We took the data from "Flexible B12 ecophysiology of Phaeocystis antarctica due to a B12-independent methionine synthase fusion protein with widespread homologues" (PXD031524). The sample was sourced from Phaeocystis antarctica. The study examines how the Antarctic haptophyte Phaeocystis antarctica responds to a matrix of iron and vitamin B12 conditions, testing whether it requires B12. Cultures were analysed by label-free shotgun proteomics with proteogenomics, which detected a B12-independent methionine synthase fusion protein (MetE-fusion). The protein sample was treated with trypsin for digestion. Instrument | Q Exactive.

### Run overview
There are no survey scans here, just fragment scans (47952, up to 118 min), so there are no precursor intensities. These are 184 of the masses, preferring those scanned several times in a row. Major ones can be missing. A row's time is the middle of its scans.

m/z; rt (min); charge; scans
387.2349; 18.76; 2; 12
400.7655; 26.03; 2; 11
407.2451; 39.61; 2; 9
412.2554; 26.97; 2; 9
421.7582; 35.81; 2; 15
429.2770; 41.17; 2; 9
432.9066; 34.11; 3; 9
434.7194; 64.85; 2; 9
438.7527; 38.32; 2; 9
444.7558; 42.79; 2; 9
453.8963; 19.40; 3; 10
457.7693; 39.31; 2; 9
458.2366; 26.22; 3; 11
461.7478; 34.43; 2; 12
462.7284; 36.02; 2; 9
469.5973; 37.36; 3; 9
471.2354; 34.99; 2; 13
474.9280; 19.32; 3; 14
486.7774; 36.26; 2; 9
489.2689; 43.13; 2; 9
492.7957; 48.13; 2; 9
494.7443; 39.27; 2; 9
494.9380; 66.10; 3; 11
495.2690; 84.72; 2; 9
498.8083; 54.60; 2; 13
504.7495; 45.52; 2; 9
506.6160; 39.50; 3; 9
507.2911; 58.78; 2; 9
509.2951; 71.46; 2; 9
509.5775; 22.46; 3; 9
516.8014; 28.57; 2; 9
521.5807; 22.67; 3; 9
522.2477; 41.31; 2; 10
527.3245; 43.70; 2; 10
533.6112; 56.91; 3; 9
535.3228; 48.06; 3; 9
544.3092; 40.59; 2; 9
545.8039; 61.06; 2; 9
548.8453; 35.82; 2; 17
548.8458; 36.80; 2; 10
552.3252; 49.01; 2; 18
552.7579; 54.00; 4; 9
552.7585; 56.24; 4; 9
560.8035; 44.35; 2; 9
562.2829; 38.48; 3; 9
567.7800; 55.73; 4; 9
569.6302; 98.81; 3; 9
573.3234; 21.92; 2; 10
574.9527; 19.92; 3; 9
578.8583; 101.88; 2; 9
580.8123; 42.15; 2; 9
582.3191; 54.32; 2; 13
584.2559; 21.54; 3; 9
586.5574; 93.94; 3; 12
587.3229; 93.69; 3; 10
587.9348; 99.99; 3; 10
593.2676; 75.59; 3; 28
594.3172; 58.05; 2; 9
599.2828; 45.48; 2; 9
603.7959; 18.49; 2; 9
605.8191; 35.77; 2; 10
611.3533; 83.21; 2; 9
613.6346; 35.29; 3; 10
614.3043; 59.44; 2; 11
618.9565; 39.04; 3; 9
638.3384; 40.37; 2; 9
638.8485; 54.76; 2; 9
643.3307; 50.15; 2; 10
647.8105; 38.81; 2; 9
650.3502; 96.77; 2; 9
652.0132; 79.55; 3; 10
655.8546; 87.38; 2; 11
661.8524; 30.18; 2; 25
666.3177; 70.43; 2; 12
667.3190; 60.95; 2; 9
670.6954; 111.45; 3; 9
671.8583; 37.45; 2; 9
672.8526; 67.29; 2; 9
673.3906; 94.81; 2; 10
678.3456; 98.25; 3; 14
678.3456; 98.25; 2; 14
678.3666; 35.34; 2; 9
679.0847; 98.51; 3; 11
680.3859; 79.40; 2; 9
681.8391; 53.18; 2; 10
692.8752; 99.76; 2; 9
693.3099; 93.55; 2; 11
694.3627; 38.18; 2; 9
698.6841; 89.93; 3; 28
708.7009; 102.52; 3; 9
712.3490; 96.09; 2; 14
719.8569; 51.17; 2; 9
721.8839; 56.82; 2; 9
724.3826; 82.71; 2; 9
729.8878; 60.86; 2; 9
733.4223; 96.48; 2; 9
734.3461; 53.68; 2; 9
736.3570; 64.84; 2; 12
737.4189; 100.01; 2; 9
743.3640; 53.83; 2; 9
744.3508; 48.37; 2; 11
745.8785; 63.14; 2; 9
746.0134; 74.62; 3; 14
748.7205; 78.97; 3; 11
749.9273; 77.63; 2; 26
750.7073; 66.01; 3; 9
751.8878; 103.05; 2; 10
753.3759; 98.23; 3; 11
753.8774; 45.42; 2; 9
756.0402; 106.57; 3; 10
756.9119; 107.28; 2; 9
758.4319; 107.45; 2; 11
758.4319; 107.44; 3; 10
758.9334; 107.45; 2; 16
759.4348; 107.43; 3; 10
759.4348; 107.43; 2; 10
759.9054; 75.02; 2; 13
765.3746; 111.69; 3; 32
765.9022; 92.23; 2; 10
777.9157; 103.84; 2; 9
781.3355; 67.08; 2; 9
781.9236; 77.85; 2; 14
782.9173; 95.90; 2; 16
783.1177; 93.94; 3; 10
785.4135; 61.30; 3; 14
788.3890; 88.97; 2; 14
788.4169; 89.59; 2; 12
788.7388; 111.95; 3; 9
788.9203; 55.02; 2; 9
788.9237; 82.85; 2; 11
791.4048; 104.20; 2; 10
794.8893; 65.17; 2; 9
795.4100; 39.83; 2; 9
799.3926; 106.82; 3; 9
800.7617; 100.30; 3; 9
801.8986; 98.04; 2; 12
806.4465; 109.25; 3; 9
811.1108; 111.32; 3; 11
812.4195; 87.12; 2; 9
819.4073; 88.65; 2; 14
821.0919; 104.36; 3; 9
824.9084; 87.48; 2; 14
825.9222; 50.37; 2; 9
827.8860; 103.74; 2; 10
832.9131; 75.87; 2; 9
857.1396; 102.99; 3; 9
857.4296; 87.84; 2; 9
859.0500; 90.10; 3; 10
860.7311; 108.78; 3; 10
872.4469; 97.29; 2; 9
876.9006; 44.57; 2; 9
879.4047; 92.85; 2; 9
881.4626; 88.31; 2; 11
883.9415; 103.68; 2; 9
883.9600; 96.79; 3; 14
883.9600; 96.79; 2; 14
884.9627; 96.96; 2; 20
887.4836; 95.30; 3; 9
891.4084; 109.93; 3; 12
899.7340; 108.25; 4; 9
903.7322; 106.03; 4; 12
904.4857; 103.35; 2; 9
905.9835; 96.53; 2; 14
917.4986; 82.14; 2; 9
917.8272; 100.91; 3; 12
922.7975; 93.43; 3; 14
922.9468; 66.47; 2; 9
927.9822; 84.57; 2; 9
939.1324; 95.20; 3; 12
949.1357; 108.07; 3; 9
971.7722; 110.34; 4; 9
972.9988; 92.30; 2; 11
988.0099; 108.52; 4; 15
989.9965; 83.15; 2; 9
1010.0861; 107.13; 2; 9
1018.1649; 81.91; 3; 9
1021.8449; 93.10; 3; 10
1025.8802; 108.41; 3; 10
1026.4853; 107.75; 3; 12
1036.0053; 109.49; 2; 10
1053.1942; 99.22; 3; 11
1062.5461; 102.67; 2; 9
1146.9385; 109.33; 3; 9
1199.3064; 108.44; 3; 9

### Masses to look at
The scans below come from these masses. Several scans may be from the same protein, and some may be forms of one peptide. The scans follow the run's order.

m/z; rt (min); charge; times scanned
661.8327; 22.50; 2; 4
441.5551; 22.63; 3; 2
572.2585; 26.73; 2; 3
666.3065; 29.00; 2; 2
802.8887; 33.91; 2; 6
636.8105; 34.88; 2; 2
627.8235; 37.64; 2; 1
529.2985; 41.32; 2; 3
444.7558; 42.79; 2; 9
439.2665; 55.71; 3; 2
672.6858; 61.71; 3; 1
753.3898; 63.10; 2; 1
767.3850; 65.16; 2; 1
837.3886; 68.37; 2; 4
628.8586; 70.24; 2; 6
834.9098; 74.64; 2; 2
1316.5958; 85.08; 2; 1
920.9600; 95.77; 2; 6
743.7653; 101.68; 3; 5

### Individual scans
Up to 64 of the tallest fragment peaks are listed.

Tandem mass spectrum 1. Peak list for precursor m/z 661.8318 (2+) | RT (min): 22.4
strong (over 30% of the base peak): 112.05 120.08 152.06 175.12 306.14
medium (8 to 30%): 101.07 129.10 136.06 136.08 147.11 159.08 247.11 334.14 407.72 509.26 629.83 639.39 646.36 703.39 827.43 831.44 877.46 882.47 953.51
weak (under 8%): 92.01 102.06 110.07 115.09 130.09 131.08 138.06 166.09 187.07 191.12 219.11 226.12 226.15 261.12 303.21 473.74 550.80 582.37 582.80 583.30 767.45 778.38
Proposed peptides: {"SAFADQGPVM(+15.99)KR": "confident"}
Source protein: Large ribosomal subunit protein uL22c (rpl22, G9FI68)
Annotated peaks: imm(Q) (101.07), imm(F) (120.08), a2 (131.08), b2 (159.08), y1 (175.12), y2 (303.21), b3 (306.14), int(FAD) (334.14), y7-NH3++ (407.72), y8++ (473.74), y9++ (509.26), y10-CH4SO++ (550.80), y5-CH4SO (582.37), y10++ (582.80), y10++ iso1 (583.30), precursor-CH4SO++ (629.83), y6-CH4SO (639.39), y5 (646.36), y6 (703.39), y7-CH4SO (767.45), y7 (831.44), y8-CH4SO (882.47), y9-CH4SO (953.51)

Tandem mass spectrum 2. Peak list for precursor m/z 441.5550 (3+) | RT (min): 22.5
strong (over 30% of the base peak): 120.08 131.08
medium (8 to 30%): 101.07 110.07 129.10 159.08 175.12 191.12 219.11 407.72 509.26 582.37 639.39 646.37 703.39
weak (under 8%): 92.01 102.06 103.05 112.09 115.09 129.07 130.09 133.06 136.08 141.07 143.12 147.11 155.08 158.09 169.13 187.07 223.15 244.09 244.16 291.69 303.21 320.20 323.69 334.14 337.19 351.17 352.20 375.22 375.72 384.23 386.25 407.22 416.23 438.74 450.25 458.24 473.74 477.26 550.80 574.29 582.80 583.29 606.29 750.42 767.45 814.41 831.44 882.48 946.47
Same neutral mass as scan 1, in a different charge state and at about the same time. The peaks in common include that scan's y1, y2, y5, y6, y7, y8++, y9++ and y10++.
Proposed peptides: {"SAFADQGPVM(+15.99)KR": "confident"}
Source protein: Large ribosomal subunit protein uL22c (rpl22, G9FI68)
Annotated peaks: imm(Q) (101.07), imm(R-NH3) (112.09), imm(F) (120.08), a2 (131.08), b2-H2O (141.07), int(GP) (155.08), y1-NH3 (158.09), b2 (159.08), y1 (175.12), int(AD) (187.07), int(AF-CO) (191.12), int(AF) (219.11), int(DQ) (244.09), y5-CH4SO++ (291.69), y2 (303.21), y6-CH4SO++ (320.20), y5++ (323.69), int(FAD) (334.14), y6++ (352.20), y7-CH4SO++ (384.23), y3-CH4SO (386.25), y7-NH3++ (407.72), y7++ (416.23), y3 (450.25), y8++ (473.74), y9-CH4SO++ (477.26), y9++ (509.26), y10-CH4SO++ (550.80), y10-NH3++ (574.29), y5-CH4SO (582.37), y10++ (582.80), y6-CH4SO (639.39), y5 (646.37), y6 (703.39), y7-CH4SO (767.45), y7-NH3 (814.41), y7 (831.44), y8-CH4SO (882.48), y8 (946.47)

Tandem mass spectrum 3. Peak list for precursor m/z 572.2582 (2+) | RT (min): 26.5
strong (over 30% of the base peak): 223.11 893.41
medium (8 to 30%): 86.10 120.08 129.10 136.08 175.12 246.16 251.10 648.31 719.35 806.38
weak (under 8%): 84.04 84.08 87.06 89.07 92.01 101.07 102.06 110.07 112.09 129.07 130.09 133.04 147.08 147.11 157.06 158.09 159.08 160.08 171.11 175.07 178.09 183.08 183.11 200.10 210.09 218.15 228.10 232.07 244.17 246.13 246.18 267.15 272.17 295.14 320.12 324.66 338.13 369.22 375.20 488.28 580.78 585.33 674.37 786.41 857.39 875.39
Proposed peptides: {"SYSSAC(+57.02)LEAR": "confident"}
Source protein: Uncharacterized protein (PANT1444_LOCUS8403, A0A7S0EI42)
Annotated peaks: imm(E-H2O) (84.04), imm(L/I) (86.10), imm(E) (102.06), imm(R-NH3) (112.09), imm(C(cam)) (133.04), imm(Y) (136.08), int(SS-CO) (147.08), int(SS-H2O) (157.06), y1-NH3 (158.09), int(SA) (159.08), int(SS) (175.07), y1 (175.12), a2 (223.11), int(AC(+57.02)) (232.07), y2 (246.16), b2 (251.10), b3-H2O (320.12), y5++ (324.66), b3 (338.13), y3 (375.20), y4 (488.28), y5 (648.31), y6 (719.35), y7 (806.38), y8 (893.41)

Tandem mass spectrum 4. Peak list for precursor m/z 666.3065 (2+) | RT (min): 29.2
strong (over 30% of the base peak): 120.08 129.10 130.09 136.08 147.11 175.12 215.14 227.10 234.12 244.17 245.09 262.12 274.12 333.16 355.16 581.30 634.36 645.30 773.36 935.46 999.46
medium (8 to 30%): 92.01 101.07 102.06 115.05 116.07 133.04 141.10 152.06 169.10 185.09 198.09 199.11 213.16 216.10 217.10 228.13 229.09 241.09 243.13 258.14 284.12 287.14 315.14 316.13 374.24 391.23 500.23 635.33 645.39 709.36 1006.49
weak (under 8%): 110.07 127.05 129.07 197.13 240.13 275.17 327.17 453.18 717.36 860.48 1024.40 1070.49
Proposed peptides: {"NFAPEGAPPM(+15.99)ER": "fairly confident"}
Source protein: Uncharacterized protein (PANT1444_LOCUS1369, A0A7S0HCE2)
Annotated peaks: imm(E) (102.06), imm(F) (120.08), y1 (175.12), a2 (234.12), b2-NH3 (245.09), b2 (262.12), int(PEG) (284.12), y2-NH3 (287.14), b3-H2O (315.14), b3-NH3 (316.13), b3 (333.16), int(APEG) (355.16), y9++ (500.23), y5-CH4SO (581.30), y5 (645.30), y7-CH4SO (709.36), y7 (773.36), y9-CH4SO (935.46), y9 (999.46), y10-CH4SO (1006.49), y10 (1070.49)

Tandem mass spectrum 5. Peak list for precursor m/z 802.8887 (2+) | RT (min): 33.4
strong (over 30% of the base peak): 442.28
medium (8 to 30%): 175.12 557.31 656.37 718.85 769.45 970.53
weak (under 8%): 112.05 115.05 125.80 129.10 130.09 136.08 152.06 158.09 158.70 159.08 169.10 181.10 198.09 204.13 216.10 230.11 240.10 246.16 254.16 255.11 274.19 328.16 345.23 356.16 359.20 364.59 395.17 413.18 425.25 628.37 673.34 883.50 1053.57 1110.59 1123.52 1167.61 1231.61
Proposed peptides: unidentified

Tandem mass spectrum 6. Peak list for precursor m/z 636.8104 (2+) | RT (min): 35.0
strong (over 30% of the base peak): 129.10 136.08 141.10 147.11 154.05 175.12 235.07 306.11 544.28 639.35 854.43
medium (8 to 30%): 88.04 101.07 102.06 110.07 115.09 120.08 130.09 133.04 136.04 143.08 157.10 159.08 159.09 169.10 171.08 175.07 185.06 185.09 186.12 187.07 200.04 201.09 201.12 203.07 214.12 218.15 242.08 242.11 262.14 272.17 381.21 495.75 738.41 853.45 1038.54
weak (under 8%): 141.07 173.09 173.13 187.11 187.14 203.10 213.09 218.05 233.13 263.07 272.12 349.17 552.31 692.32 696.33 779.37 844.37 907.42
Proposed peptides: unknown

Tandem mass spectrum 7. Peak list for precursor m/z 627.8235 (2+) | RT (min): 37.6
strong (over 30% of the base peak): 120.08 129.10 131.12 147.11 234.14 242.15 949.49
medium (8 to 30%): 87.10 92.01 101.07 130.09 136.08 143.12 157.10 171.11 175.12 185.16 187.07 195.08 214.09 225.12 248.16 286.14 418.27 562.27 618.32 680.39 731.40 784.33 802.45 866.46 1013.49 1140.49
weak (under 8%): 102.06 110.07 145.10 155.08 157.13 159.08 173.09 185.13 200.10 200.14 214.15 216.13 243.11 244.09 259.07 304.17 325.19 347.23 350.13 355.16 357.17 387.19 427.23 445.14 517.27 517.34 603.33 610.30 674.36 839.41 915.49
Proposed peptides: {"LQM(+15.99)GEYVALSK": "confident"}
Source protein: AMP-dependent synthetase/ligase domain-containing protein (PANT1444_LOCUS4078, A0A7S0E7J9)
Annotated peaks: imm(Q) (101.07), imm(E) (102.06), y1-H2O (129.10), y1-NH3 (130.09), imm(Y) (136.08), y1 (147.11), a2 (214.15), y2-H2O (216.13), b2-NH3 (225.12), y2 (234.14), b2 (242.15), b3-CH4SO (325.19), y3 (347.23), int(GEY) (350.13), y4 (418.27), y5 (517.34), y10-H2O++ (562.27), y6 (680.39), y8 (866.46), y9 (1013.49)

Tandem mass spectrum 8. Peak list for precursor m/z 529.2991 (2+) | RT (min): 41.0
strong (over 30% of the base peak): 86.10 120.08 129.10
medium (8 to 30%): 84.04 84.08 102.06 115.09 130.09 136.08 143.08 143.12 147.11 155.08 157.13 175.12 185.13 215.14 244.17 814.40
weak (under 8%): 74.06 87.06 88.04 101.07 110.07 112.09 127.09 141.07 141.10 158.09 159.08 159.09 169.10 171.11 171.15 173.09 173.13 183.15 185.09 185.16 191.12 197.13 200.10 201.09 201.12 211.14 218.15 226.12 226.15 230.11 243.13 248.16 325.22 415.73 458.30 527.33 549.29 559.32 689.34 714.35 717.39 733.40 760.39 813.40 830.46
Proposed peptides: {"VAGPALSDLSK": "fairly confident"}
Source protein: Uncharacterized protein (PANT1444_LOCUS16230, A0A7S0HU85)
Annotated peaks: imm(K-NH3) (84.08), imm(L/I) (86.10), imm(D) (88.04), y1-H2O (129.10), y1-NH3 (130.09), a2 (143.12), y1 (147.11), b2 (171.11), int(AGP) (226.12), y8++ (415.73), y5 (549.29), y7 (733.40), y8 (830.46)

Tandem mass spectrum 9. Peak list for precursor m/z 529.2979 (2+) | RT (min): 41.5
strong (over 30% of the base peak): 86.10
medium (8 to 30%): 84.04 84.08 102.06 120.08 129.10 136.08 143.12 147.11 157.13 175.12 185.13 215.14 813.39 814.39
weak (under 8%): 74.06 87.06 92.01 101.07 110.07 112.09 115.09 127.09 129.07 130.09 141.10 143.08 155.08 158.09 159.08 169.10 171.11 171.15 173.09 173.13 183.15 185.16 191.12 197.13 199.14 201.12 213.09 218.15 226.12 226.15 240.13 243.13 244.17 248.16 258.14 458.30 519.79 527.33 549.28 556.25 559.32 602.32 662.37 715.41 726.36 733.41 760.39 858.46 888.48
The same precursor as scan 8 and at about the same time. The peaks in common include that scan's b2, y1, y5 and y7.
Proposed peptides: {"VAGPALSDLSK": "confident"}
Source protein: Uncharacterized protein (PANT1444_LOCUS16230, A0A7S0HU85)
Annotated peaks: imm(K-NH3) (84.08), imm(L/I) (86.10), y1-H2O (129.10), y1-NH3 (130.09), a2 (143.12), y1 (147.11), b2 (171.11), int(AGP) (226.12), y5 (549.28), y6 (662.37), y7-H2O (715.41), y7 (733.41)

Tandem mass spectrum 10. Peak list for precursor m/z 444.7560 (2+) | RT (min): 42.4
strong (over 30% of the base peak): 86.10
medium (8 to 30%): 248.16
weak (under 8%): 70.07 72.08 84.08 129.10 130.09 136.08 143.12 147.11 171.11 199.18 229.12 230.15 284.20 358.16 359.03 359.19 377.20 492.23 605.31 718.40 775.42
Proposed peptides: {"LGVELETK": "confident"}
Source protein: Uncharacterized protein (PANT1444_LOCUS12103, A0A6T7S4T0)
Annotated peaks: imm(V) (72.08), imm(K-NH3) (84.08), imm(L/I) (86.10), y1-H2O (129.10), y1-NH3 (130.09), a2 (143.12), y1 (147.11), b2 (171.11), int(VE) (229.12), y2-H2O (230.15), y2 (248.16), y3-H2O (359.19), y3 (377.20), y6 (718.40), y7 (775.42)

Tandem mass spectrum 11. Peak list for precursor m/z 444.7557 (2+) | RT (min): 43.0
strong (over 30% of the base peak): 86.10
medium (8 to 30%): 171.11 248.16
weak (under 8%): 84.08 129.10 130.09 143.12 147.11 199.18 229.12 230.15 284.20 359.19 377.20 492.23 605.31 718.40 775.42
The same precursor as scan 10. Shared peaks include scan 10's b2, y1, y2, y3, y6 and y7.
Proposed peptides: {"LGVELETK": "confident"}
Source protein: Uncharacterized protein (PANT1444_LOCUS12103, A0A6T7S4T0)
Annotated peaks: imm(K-NH3) (84.08), imm(L/I) (86.10), y1-H2O (129.10), y1-NH3 (130.09), a2 (143.12), y1 (147.11), b2 (171.11), int(VE) (229.12), y2-H2O (230.15), y2 (248.16), y3-H2O (359.19), y3 (377.20), y6 (718.40), y7 (775.42)

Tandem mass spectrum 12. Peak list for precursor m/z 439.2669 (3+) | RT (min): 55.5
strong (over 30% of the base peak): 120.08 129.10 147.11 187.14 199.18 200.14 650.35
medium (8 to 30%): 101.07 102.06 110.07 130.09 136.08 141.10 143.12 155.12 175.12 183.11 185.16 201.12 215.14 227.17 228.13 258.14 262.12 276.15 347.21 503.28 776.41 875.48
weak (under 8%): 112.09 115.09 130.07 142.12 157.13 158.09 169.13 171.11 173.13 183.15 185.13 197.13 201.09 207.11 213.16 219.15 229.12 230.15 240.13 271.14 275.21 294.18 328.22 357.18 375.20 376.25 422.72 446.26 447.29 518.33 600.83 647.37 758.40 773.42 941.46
Proposed peptides: {"TILLVEEAATKK": "confident"}
Source protein: ATP synthase CF1 epsilon subunit (atpE, G9FI97)
Annotated peaks: imm(E) (102.06), y1-H2O (129.10), y1-NH3 (130.09), y1 (147.11), a2 (187.14), b2-H2O (197.13), b2 (215.14), y2 (275.21), b3 (328.22), y3 (376.25), y4 (447.29), y5 (518.33), y6 (647.37), y7-H2O (758.40), y7 (776.41), y8 (875.48)

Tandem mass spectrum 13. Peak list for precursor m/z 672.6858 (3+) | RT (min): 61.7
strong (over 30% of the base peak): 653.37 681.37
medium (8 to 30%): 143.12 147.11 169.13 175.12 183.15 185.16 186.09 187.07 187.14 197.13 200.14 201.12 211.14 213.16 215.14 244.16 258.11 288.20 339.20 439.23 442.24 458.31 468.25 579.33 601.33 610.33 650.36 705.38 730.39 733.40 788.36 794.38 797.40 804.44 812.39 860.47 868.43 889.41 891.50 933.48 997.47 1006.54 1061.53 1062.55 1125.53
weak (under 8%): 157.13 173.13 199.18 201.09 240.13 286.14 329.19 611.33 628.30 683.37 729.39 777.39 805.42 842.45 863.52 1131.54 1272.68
Proposed peptides: {"RGEVPAAPLQEAM(+15.99)AYQLR": "confident"}
Source protein: Transglutaminase-like domain-containing protein (PANT1444_LOCUS22086, A0A7S0NGR1)
Annotated peaks: y1 (175.12), int(PAA) (240.13), int(GEV) (286.14), y2 (288.20), int(PLQ) (339.20), b4 (442.24), y4 (579.33), b6 (610.33), y5 (650.36), a7 (653.37), b7 (681.37), y6-CH4SO (733.40), y6 (797.40), y7-CH4SO (804.44), y7 (868.43), b9 (891.50), y8-CH4SO (933.48), y8 (997.47), y9 (1125.53)

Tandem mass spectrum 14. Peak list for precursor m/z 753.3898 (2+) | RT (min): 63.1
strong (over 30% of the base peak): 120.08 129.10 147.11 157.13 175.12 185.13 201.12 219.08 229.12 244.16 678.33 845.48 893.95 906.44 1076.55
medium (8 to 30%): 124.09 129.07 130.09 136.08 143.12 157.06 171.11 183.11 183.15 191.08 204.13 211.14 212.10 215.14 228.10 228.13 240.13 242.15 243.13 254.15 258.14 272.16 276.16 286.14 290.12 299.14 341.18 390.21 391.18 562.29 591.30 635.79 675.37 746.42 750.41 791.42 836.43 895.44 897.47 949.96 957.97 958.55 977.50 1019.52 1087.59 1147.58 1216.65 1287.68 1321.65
Proposed peptides: {"ALSSAGIDLSSIDEK": "confident"}
Source protein: Uncharacterized protein (PANT1444_LOCUS16230, A0A7S0HU85)
Annotated peaks: y1-H2O (129.10), y1-NH3 (130.09), y1 (147.11), a2 (157.13), b2 (185.13), int(AGI) (242.15), a3 (244.16), b3-H2O (254.15), y2-H2O (258.14), b3 (272.16), y2 (276.16), int(GID) (286.14), b4-H2O (341.18), y3 (391.18), y5 (591.30), y6 (678.33), y7 (791.42), b10-H2O (897.47), y8 (906.44), y9 (1019.52), y10 (1076.55), y11 (1147.58), y13 (1321.65)

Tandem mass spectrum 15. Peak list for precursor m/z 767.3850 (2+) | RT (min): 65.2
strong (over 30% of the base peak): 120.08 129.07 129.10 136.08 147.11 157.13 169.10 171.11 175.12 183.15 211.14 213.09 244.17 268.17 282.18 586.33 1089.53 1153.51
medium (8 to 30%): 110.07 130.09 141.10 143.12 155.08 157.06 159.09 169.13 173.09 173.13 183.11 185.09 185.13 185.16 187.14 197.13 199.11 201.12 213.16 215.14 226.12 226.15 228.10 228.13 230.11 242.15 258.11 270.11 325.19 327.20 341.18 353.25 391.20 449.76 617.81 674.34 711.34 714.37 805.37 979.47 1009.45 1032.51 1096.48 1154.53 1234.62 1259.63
Proposed peptides: {"LPAVGSGFGELDM(+15.99)PK": "confident"}
Source protein: Uncharacterized protein (PANT1444_LOCUS20060, A0A7S0NF06)
Annotated peaks: imm(F) (120.08), y1-H2O (129.10), y1-NH3 (130.09), y1 (147.11), a2 (183.15), b2 (211.14), y2-H2O (226.15), int(AVG) (228.13), y2 (244.17), int(PAV) (268.17), b3 (282.18), int(PAVG) (325.19), y3-CH4SO (327.20), y3 (391.20), y7 (805.37), y11 (1153.51), y13-CH4SO (1259.63)

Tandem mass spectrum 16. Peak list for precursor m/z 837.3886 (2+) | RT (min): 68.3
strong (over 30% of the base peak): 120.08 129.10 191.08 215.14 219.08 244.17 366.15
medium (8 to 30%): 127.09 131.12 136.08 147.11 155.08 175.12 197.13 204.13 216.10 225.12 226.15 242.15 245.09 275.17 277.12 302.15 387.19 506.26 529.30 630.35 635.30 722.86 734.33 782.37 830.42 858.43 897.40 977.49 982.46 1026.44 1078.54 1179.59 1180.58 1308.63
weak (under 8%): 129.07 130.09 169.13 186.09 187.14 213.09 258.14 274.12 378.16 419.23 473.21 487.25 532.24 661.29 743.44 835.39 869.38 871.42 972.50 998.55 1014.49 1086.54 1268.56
Proposed peptides: {"M(+15.99)AFETTFAETGLDPK": "confident"}
Source protein: Transglutaminase-like domain-containing protein (PANT1444_LOCUS22086, A0A7S0NGR1)
Annotated peaks: imm(F) (120.08), y1-H2O (129.10), y1-NH3 (130.09), y1 (147.11), b2-CH4SO (155.08), a2 (191.08), int(DP) (213.09), b2 (219.08), y2-H2O (226.15), y2 (244.17), int(FE) (277.12), b3-CH4SO (302.15), b3 (366.15), int(FET) (378.16), int(TGLD) (387.19), y5 (529.30), b5-CH4SO (532.24), y6 (630.35), y8 (830.42), y9 (977.49), y10 (1078.54), y11 (1179.59), y12 (1308.63)
Looks chimeric with: EIETYHNLLEGGQEDFESSGAGK (3+, m/z 837.39): y2 (204.13), y3 (275.17), y5 (419.23), y6 (506.26), y7 (635.30), y8 (782.37), y9 (897.40)

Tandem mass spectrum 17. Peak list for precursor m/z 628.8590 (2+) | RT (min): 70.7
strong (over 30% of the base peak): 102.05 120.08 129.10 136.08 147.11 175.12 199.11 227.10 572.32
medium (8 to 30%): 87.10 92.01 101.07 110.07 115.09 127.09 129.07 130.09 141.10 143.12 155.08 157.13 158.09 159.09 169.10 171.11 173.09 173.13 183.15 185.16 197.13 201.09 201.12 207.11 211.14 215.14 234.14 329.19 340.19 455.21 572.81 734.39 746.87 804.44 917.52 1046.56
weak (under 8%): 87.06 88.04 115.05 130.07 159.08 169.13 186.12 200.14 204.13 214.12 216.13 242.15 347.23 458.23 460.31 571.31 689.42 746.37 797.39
Proposed peptides: {"LPEIDSAALLSK": "confident"}
Source protein: Uncharacterized protein (PANT1444_LOCUS16230, A0A7S0HU85)
Annotated peaks: imm(D) (88.04), imm(E) (102.05), y1-H2O (129.10), y1-NH3 (130.09), y1 (147.11), a2 (183.15), b2 (211.14), y2-H2O (216.13), y2 (234.14), b3 (340.19), y3 (347.23), int(PEID) (455.21), y4 (460.31), y11++ (572.32), y7 (689.42), b8 (797.39), y8 (804.44), y9 (917.52), y10 (1046.56)

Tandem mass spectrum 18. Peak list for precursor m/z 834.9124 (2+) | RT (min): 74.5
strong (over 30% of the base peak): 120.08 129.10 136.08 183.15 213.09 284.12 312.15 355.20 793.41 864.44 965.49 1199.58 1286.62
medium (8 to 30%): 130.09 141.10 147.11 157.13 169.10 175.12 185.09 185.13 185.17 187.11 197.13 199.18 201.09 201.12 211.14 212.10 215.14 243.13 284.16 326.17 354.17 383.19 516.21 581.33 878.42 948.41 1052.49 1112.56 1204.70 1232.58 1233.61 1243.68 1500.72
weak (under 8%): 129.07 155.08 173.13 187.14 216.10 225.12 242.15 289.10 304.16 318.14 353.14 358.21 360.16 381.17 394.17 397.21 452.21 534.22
Proposed peptides: {"APDVSSFTAPDFSSIK": "confident"}
Source protein: Uncharacterized protein (PANT1444_LOCUS16230, A0A7S0HU85)
Annotated peaks: imm(F) (120.08), y1-H2O (129.10), y1-NH3 (130.09), a2 (141.10), y1 (147.11), b2 (169.10), int(SI-CO) (173.13), int(PD-CO) (185.09), int(VS) (187.11), int(SI) (201.12), int(PD) (213.09), b3 (284.12), int(PDV) (312.15), a4 (355.20), int(PDF) (360.16), b4 (383.19), b5-H2O (452.21), y5 (581.33), y7 (793.41), y8 (864.44), y9 (965.49), y10 (1112.56), y11 (1199.58), y12 (1286.62), y14 (1500.72)

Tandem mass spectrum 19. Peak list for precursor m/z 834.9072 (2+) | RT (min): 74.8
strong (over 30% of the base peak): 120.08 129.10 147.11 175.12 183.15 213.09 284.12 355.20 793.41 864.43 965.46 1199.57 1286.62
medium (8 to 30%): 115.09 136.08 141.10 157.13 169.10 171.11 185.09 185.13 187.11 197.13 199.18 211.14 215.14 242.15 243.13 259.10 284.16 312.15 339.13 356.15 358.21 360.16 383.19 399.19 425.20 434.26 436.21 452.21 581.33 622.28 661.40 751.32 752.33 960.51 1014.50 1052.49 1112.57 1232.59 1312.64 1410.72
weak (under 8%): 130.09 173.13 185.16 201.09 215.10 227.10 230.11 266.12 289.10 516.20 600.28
Same precursor as scan 18 and at about the same time. Recurring here: that scan's b2, b3, b4, y1, y5, y7, y10 and y12.
Proposed peptides: {"APDVSSFTAPDFSSIK": "confident"}
Source protein: Uncharacterized protein (PANT1444_LOCUS16230, A0A7S0HU85)
Annotated peaks: imm(F) (120.08), y1-H2O (129.10), y1-NH3 (130.09), a2 (141.10), y1 (147.11), b2 (169.10), b3-H2O (266.12), b3 (284.12), int(PDV) (312.15), a4 (355.20), int(PDF) (360.16), b4 (383.19), int(PDVS) (399.19), y4 (434.26), b5-H2O (452.21), y5 (581.33), y7 (793.41), y10 (1112.57), y12 (1286.62)

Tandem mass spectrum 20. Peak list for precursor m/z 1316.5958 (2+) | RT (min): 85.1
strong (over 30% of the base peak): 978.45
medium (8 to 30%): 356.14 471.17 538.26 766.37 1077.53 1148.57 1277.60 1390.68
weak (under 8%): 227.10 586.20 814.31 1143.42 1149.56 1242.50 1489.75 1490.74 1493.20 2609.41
Proposed peptides: {"AIDEPEEDDEVIEAVPDLDYAER": "fairly confident"}
Source protein: Transglutaminase-like domain-containing protein (PANT1444_LOCUS22086, A0A7S0NGR1)
Annotated peaks: int(EP) (227.10), int(EPE) (356.14), int(DEPE) (471.17), y4 (538.26), int(PEEDD) (586.20), y6 (766.37), y8 (978.45), y9 (1077.53), b10 (1143.42), b11 (1242.50), y11 (1277.60), y12 (1390.68), y13 (1489.75)

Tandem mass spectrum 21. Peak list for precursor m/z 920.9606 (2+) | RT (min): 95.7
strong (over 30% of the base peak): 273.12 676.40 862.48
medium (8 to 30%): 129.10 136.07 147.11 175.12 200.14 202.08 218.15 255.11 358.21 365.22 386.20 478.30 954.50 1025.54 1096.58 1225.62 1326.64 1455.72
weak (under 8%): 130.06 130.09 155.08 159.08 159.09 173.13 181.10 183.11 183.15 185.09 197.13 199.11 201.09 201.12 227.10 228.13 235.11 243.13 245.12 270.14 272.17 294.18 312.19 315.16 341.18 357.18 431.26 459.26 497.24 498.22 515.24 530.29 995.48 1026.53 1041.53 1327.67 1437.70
Proposed peptides: {"ASNIETEAYWPTLFAK": "confident"}
Source protein: 60S acidic ribosomal protein P1 (PANT1444_LOCUS2006, A0A7S0E2D2)
Annotated peaks: y1-H2O (129.10), y1-NH3 (130.09), imm(Y) (136.07), y1 (147.11), b2 (159.08), imm(W) (159.09), int(PT-H2O) (181.10), int(PT) (199.11), y2-H2O (200.14), int(EA) (201.09), y2-NH3 (201.12), int(SN) (202.08), y2 (218.15), int(NI) (228.13), int(AY) (235.11), int(IE) (243.13), a3 (245.12), b3-H2O (255.11), b3 (273.12), int(PTL-H2O) (294.18), int(PTL) (312.19), int(SNI) (315.16), int(NIE) (357.18), a4 (358.21), y3 (365.22), b4 (386.20), int(PTLF) (459.26), y4 (478.30), b5-H2O (497.24), b5-NH3 (498.22), b5 (515.24), int(PTLFA) (530.29), y6 (676.40), y7 (862.48), y8 (1025.54), y9 (1096.58), y10 (1225.62), y12-H2O (1437.70)

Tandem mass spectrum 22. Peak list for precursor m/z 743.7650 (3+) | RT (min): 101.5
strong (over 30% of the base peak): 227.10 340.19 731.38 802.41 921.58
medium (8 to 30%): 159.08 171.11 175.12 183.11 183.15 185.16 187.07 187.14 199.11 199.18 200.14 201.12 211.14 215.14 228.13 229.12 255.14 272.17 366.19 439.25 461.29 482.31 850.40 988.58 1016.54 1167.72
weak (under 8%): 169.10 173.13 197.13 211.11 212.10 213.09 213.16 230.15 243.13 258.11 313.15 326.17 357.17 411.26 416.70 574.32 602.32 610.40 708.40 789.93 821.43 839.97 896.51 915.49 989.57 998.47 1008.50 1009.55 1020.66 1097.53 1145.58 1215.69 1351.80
Proposed peptides: {"VLPELVYTM(+15.99)FVPLTKPIPR": "confident"}
Source protein: Transglutaminase-like domain-containing protein (PANT1444_LOCUS22086, A0A7S0NGR1)
Annotated peaks: y1 (175.12), a2 (185.16), b2 (213.16), y2-NH3 (255.14), y2 (272.17), int(LPE) (340.19), a4 (411.26), b4 (439.25), y8++ (461.29), y4 (482.31), int(PELVY) (602.32), y5 (610.40), y12++ (708.40), y13++ (789.93), y8 (921.58), y9 (1020.66), y10 (1167.72), y12-CH4SO (1351.80)

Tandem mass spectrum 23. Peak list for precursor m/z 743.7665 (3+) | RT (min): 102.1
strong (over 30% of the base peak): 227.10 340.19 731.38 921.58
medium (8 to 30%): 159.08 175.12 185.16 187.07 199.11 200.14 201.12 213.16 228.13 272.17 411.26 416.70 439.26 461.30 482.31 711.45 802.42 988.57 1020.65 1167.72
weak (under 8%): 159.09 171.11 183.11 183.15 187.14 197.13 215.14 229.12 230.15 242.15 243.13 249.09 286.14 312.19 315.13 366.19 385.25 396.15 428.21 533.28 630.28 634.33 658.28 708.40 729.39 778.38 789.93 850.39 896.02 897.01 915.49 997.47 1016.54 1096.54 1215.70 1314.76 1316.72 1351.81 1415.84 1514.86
The same precursor as scan 22. Recurring here: scan 22's y2, y4, y8, y8++, y9, y10, y12++ and y13++.
Proposed peptides: {"VLPELVYTM(+15.99)FVPLTKPIPR": "fairly confident"}
Source protein: Transglutaminase-like domain-containing protein (PANT1444_LOCUS22086, A0A7S0NGR1)
Annotated peaks: y1 (175.12), a2 (185.16), b2 (213.16), y2 (272.17), int(PLT) (312.19), int(LPE) (340.19), y3 (385.25), int(TM(+15.99)F) (396.15), a4 (411.26), b4 (439.26), y8++ (461.30), y4 (482.31), y12++ (708.40), y6 (711.45), y13++ (789.93), y15++ (896.02), y8 (921.58), y9 (1020.65), y10 (1167.72), y11 (1314.76), y12-CH4SO (1351.81), y13-CH4SO (1514.86)

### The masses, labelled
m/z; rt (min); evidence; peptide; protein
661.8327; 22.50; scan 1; SAFADQGPVM(+15.99)KR; rpl22
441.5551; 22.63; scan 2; SAFADQGPVM(+15.99)KR; rpl22
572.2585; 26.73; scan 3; SYSSAC(+57.02)LEAR; Uncharacterized protein (A0A7S0EI42)
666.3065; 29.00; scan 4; NFAPEGAPPM(+15.99)ER; Uncharacterized protein (A0A7S0HCE2)
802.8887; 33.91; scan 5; unassigned; -
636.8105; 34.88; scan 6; unassigned; -
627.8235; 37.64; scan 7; LQM(+15.99)GEYVALSK; AMP-dependent synthetase/ligase domain-containing protein (A0A7S0E7J9)
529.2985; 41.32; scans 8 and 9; VAGPALSDLSK; Uncharacterized protein (A0A7S0HU85)
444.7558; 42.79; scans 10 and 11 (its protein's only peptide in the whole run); LGVELETK; Uncharacterized protein (A0A6T7S4T0) (rests on one peptide)
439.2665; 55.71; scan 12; TILLVEEAATKK; atpE
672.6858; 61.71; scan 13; RGEVPAAPLQEAM(+15.99)AYQLR; Transglutaminase-like domain-containing protein (A0A7S0NGR1)
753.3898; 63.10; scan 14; ALSSAGIDLSSIDEK; Uncharacterized protein (A0A7S0HU85)
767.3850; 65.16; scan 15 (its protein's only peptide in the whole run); LPAVGSGFGELDM(+15.99)PK; Uncharacterized protein (A0A7S0NF06) (rests on one peptide)
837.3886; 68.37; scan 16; M(+15.99)AFETTFAETGLDPK; Transglutaminase-like domain-containing protein (A0A7S0NGR1)
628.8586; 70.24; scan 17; LPEIDSAALLSK; Uncharacterized protein (A0A7S0HU85)
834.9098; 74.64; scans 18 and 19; APDVSSFTAPDFSSIK; Uncharacterized protein (A0A7S0HU85)
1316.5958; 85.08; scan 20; AIDEPEEDDEVIEAVPDLDYAER; Transglutaminase-like domain-containing protein (A0A7S0NGR1)
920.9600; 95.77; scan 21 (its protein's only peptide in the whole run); ASNIETEAYWPTLFAK; 60S acidic ribosomal protein P1 (A0A7S0E2D2) (rests on one peptide)
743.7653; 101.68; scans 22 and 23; VLPELVYTM(+15.99)FVPLTKPIPR; Transglutaminase-like domain-containing protein (A0A7S0NGR1)

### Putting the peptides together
- Scans 8, 9, 14, 17, 18 and 19: 4 peptides of Uncharacterized protein (PANT1444_LOCUS16230, A0A7S0HU85). These scans cover residues 96-106, 129-144, 254-265 and 276-290 of its 433 residues.
- Scans 13, 16, 20, 22 and 23: 4 peptides of Transglutaminase-like domain-containing protein (PANT1444_LOCUS22086, A0A7S0NGR1). These scans cover residues 34-56, 135-149, 330-348 and 451-468 of its 627 residues.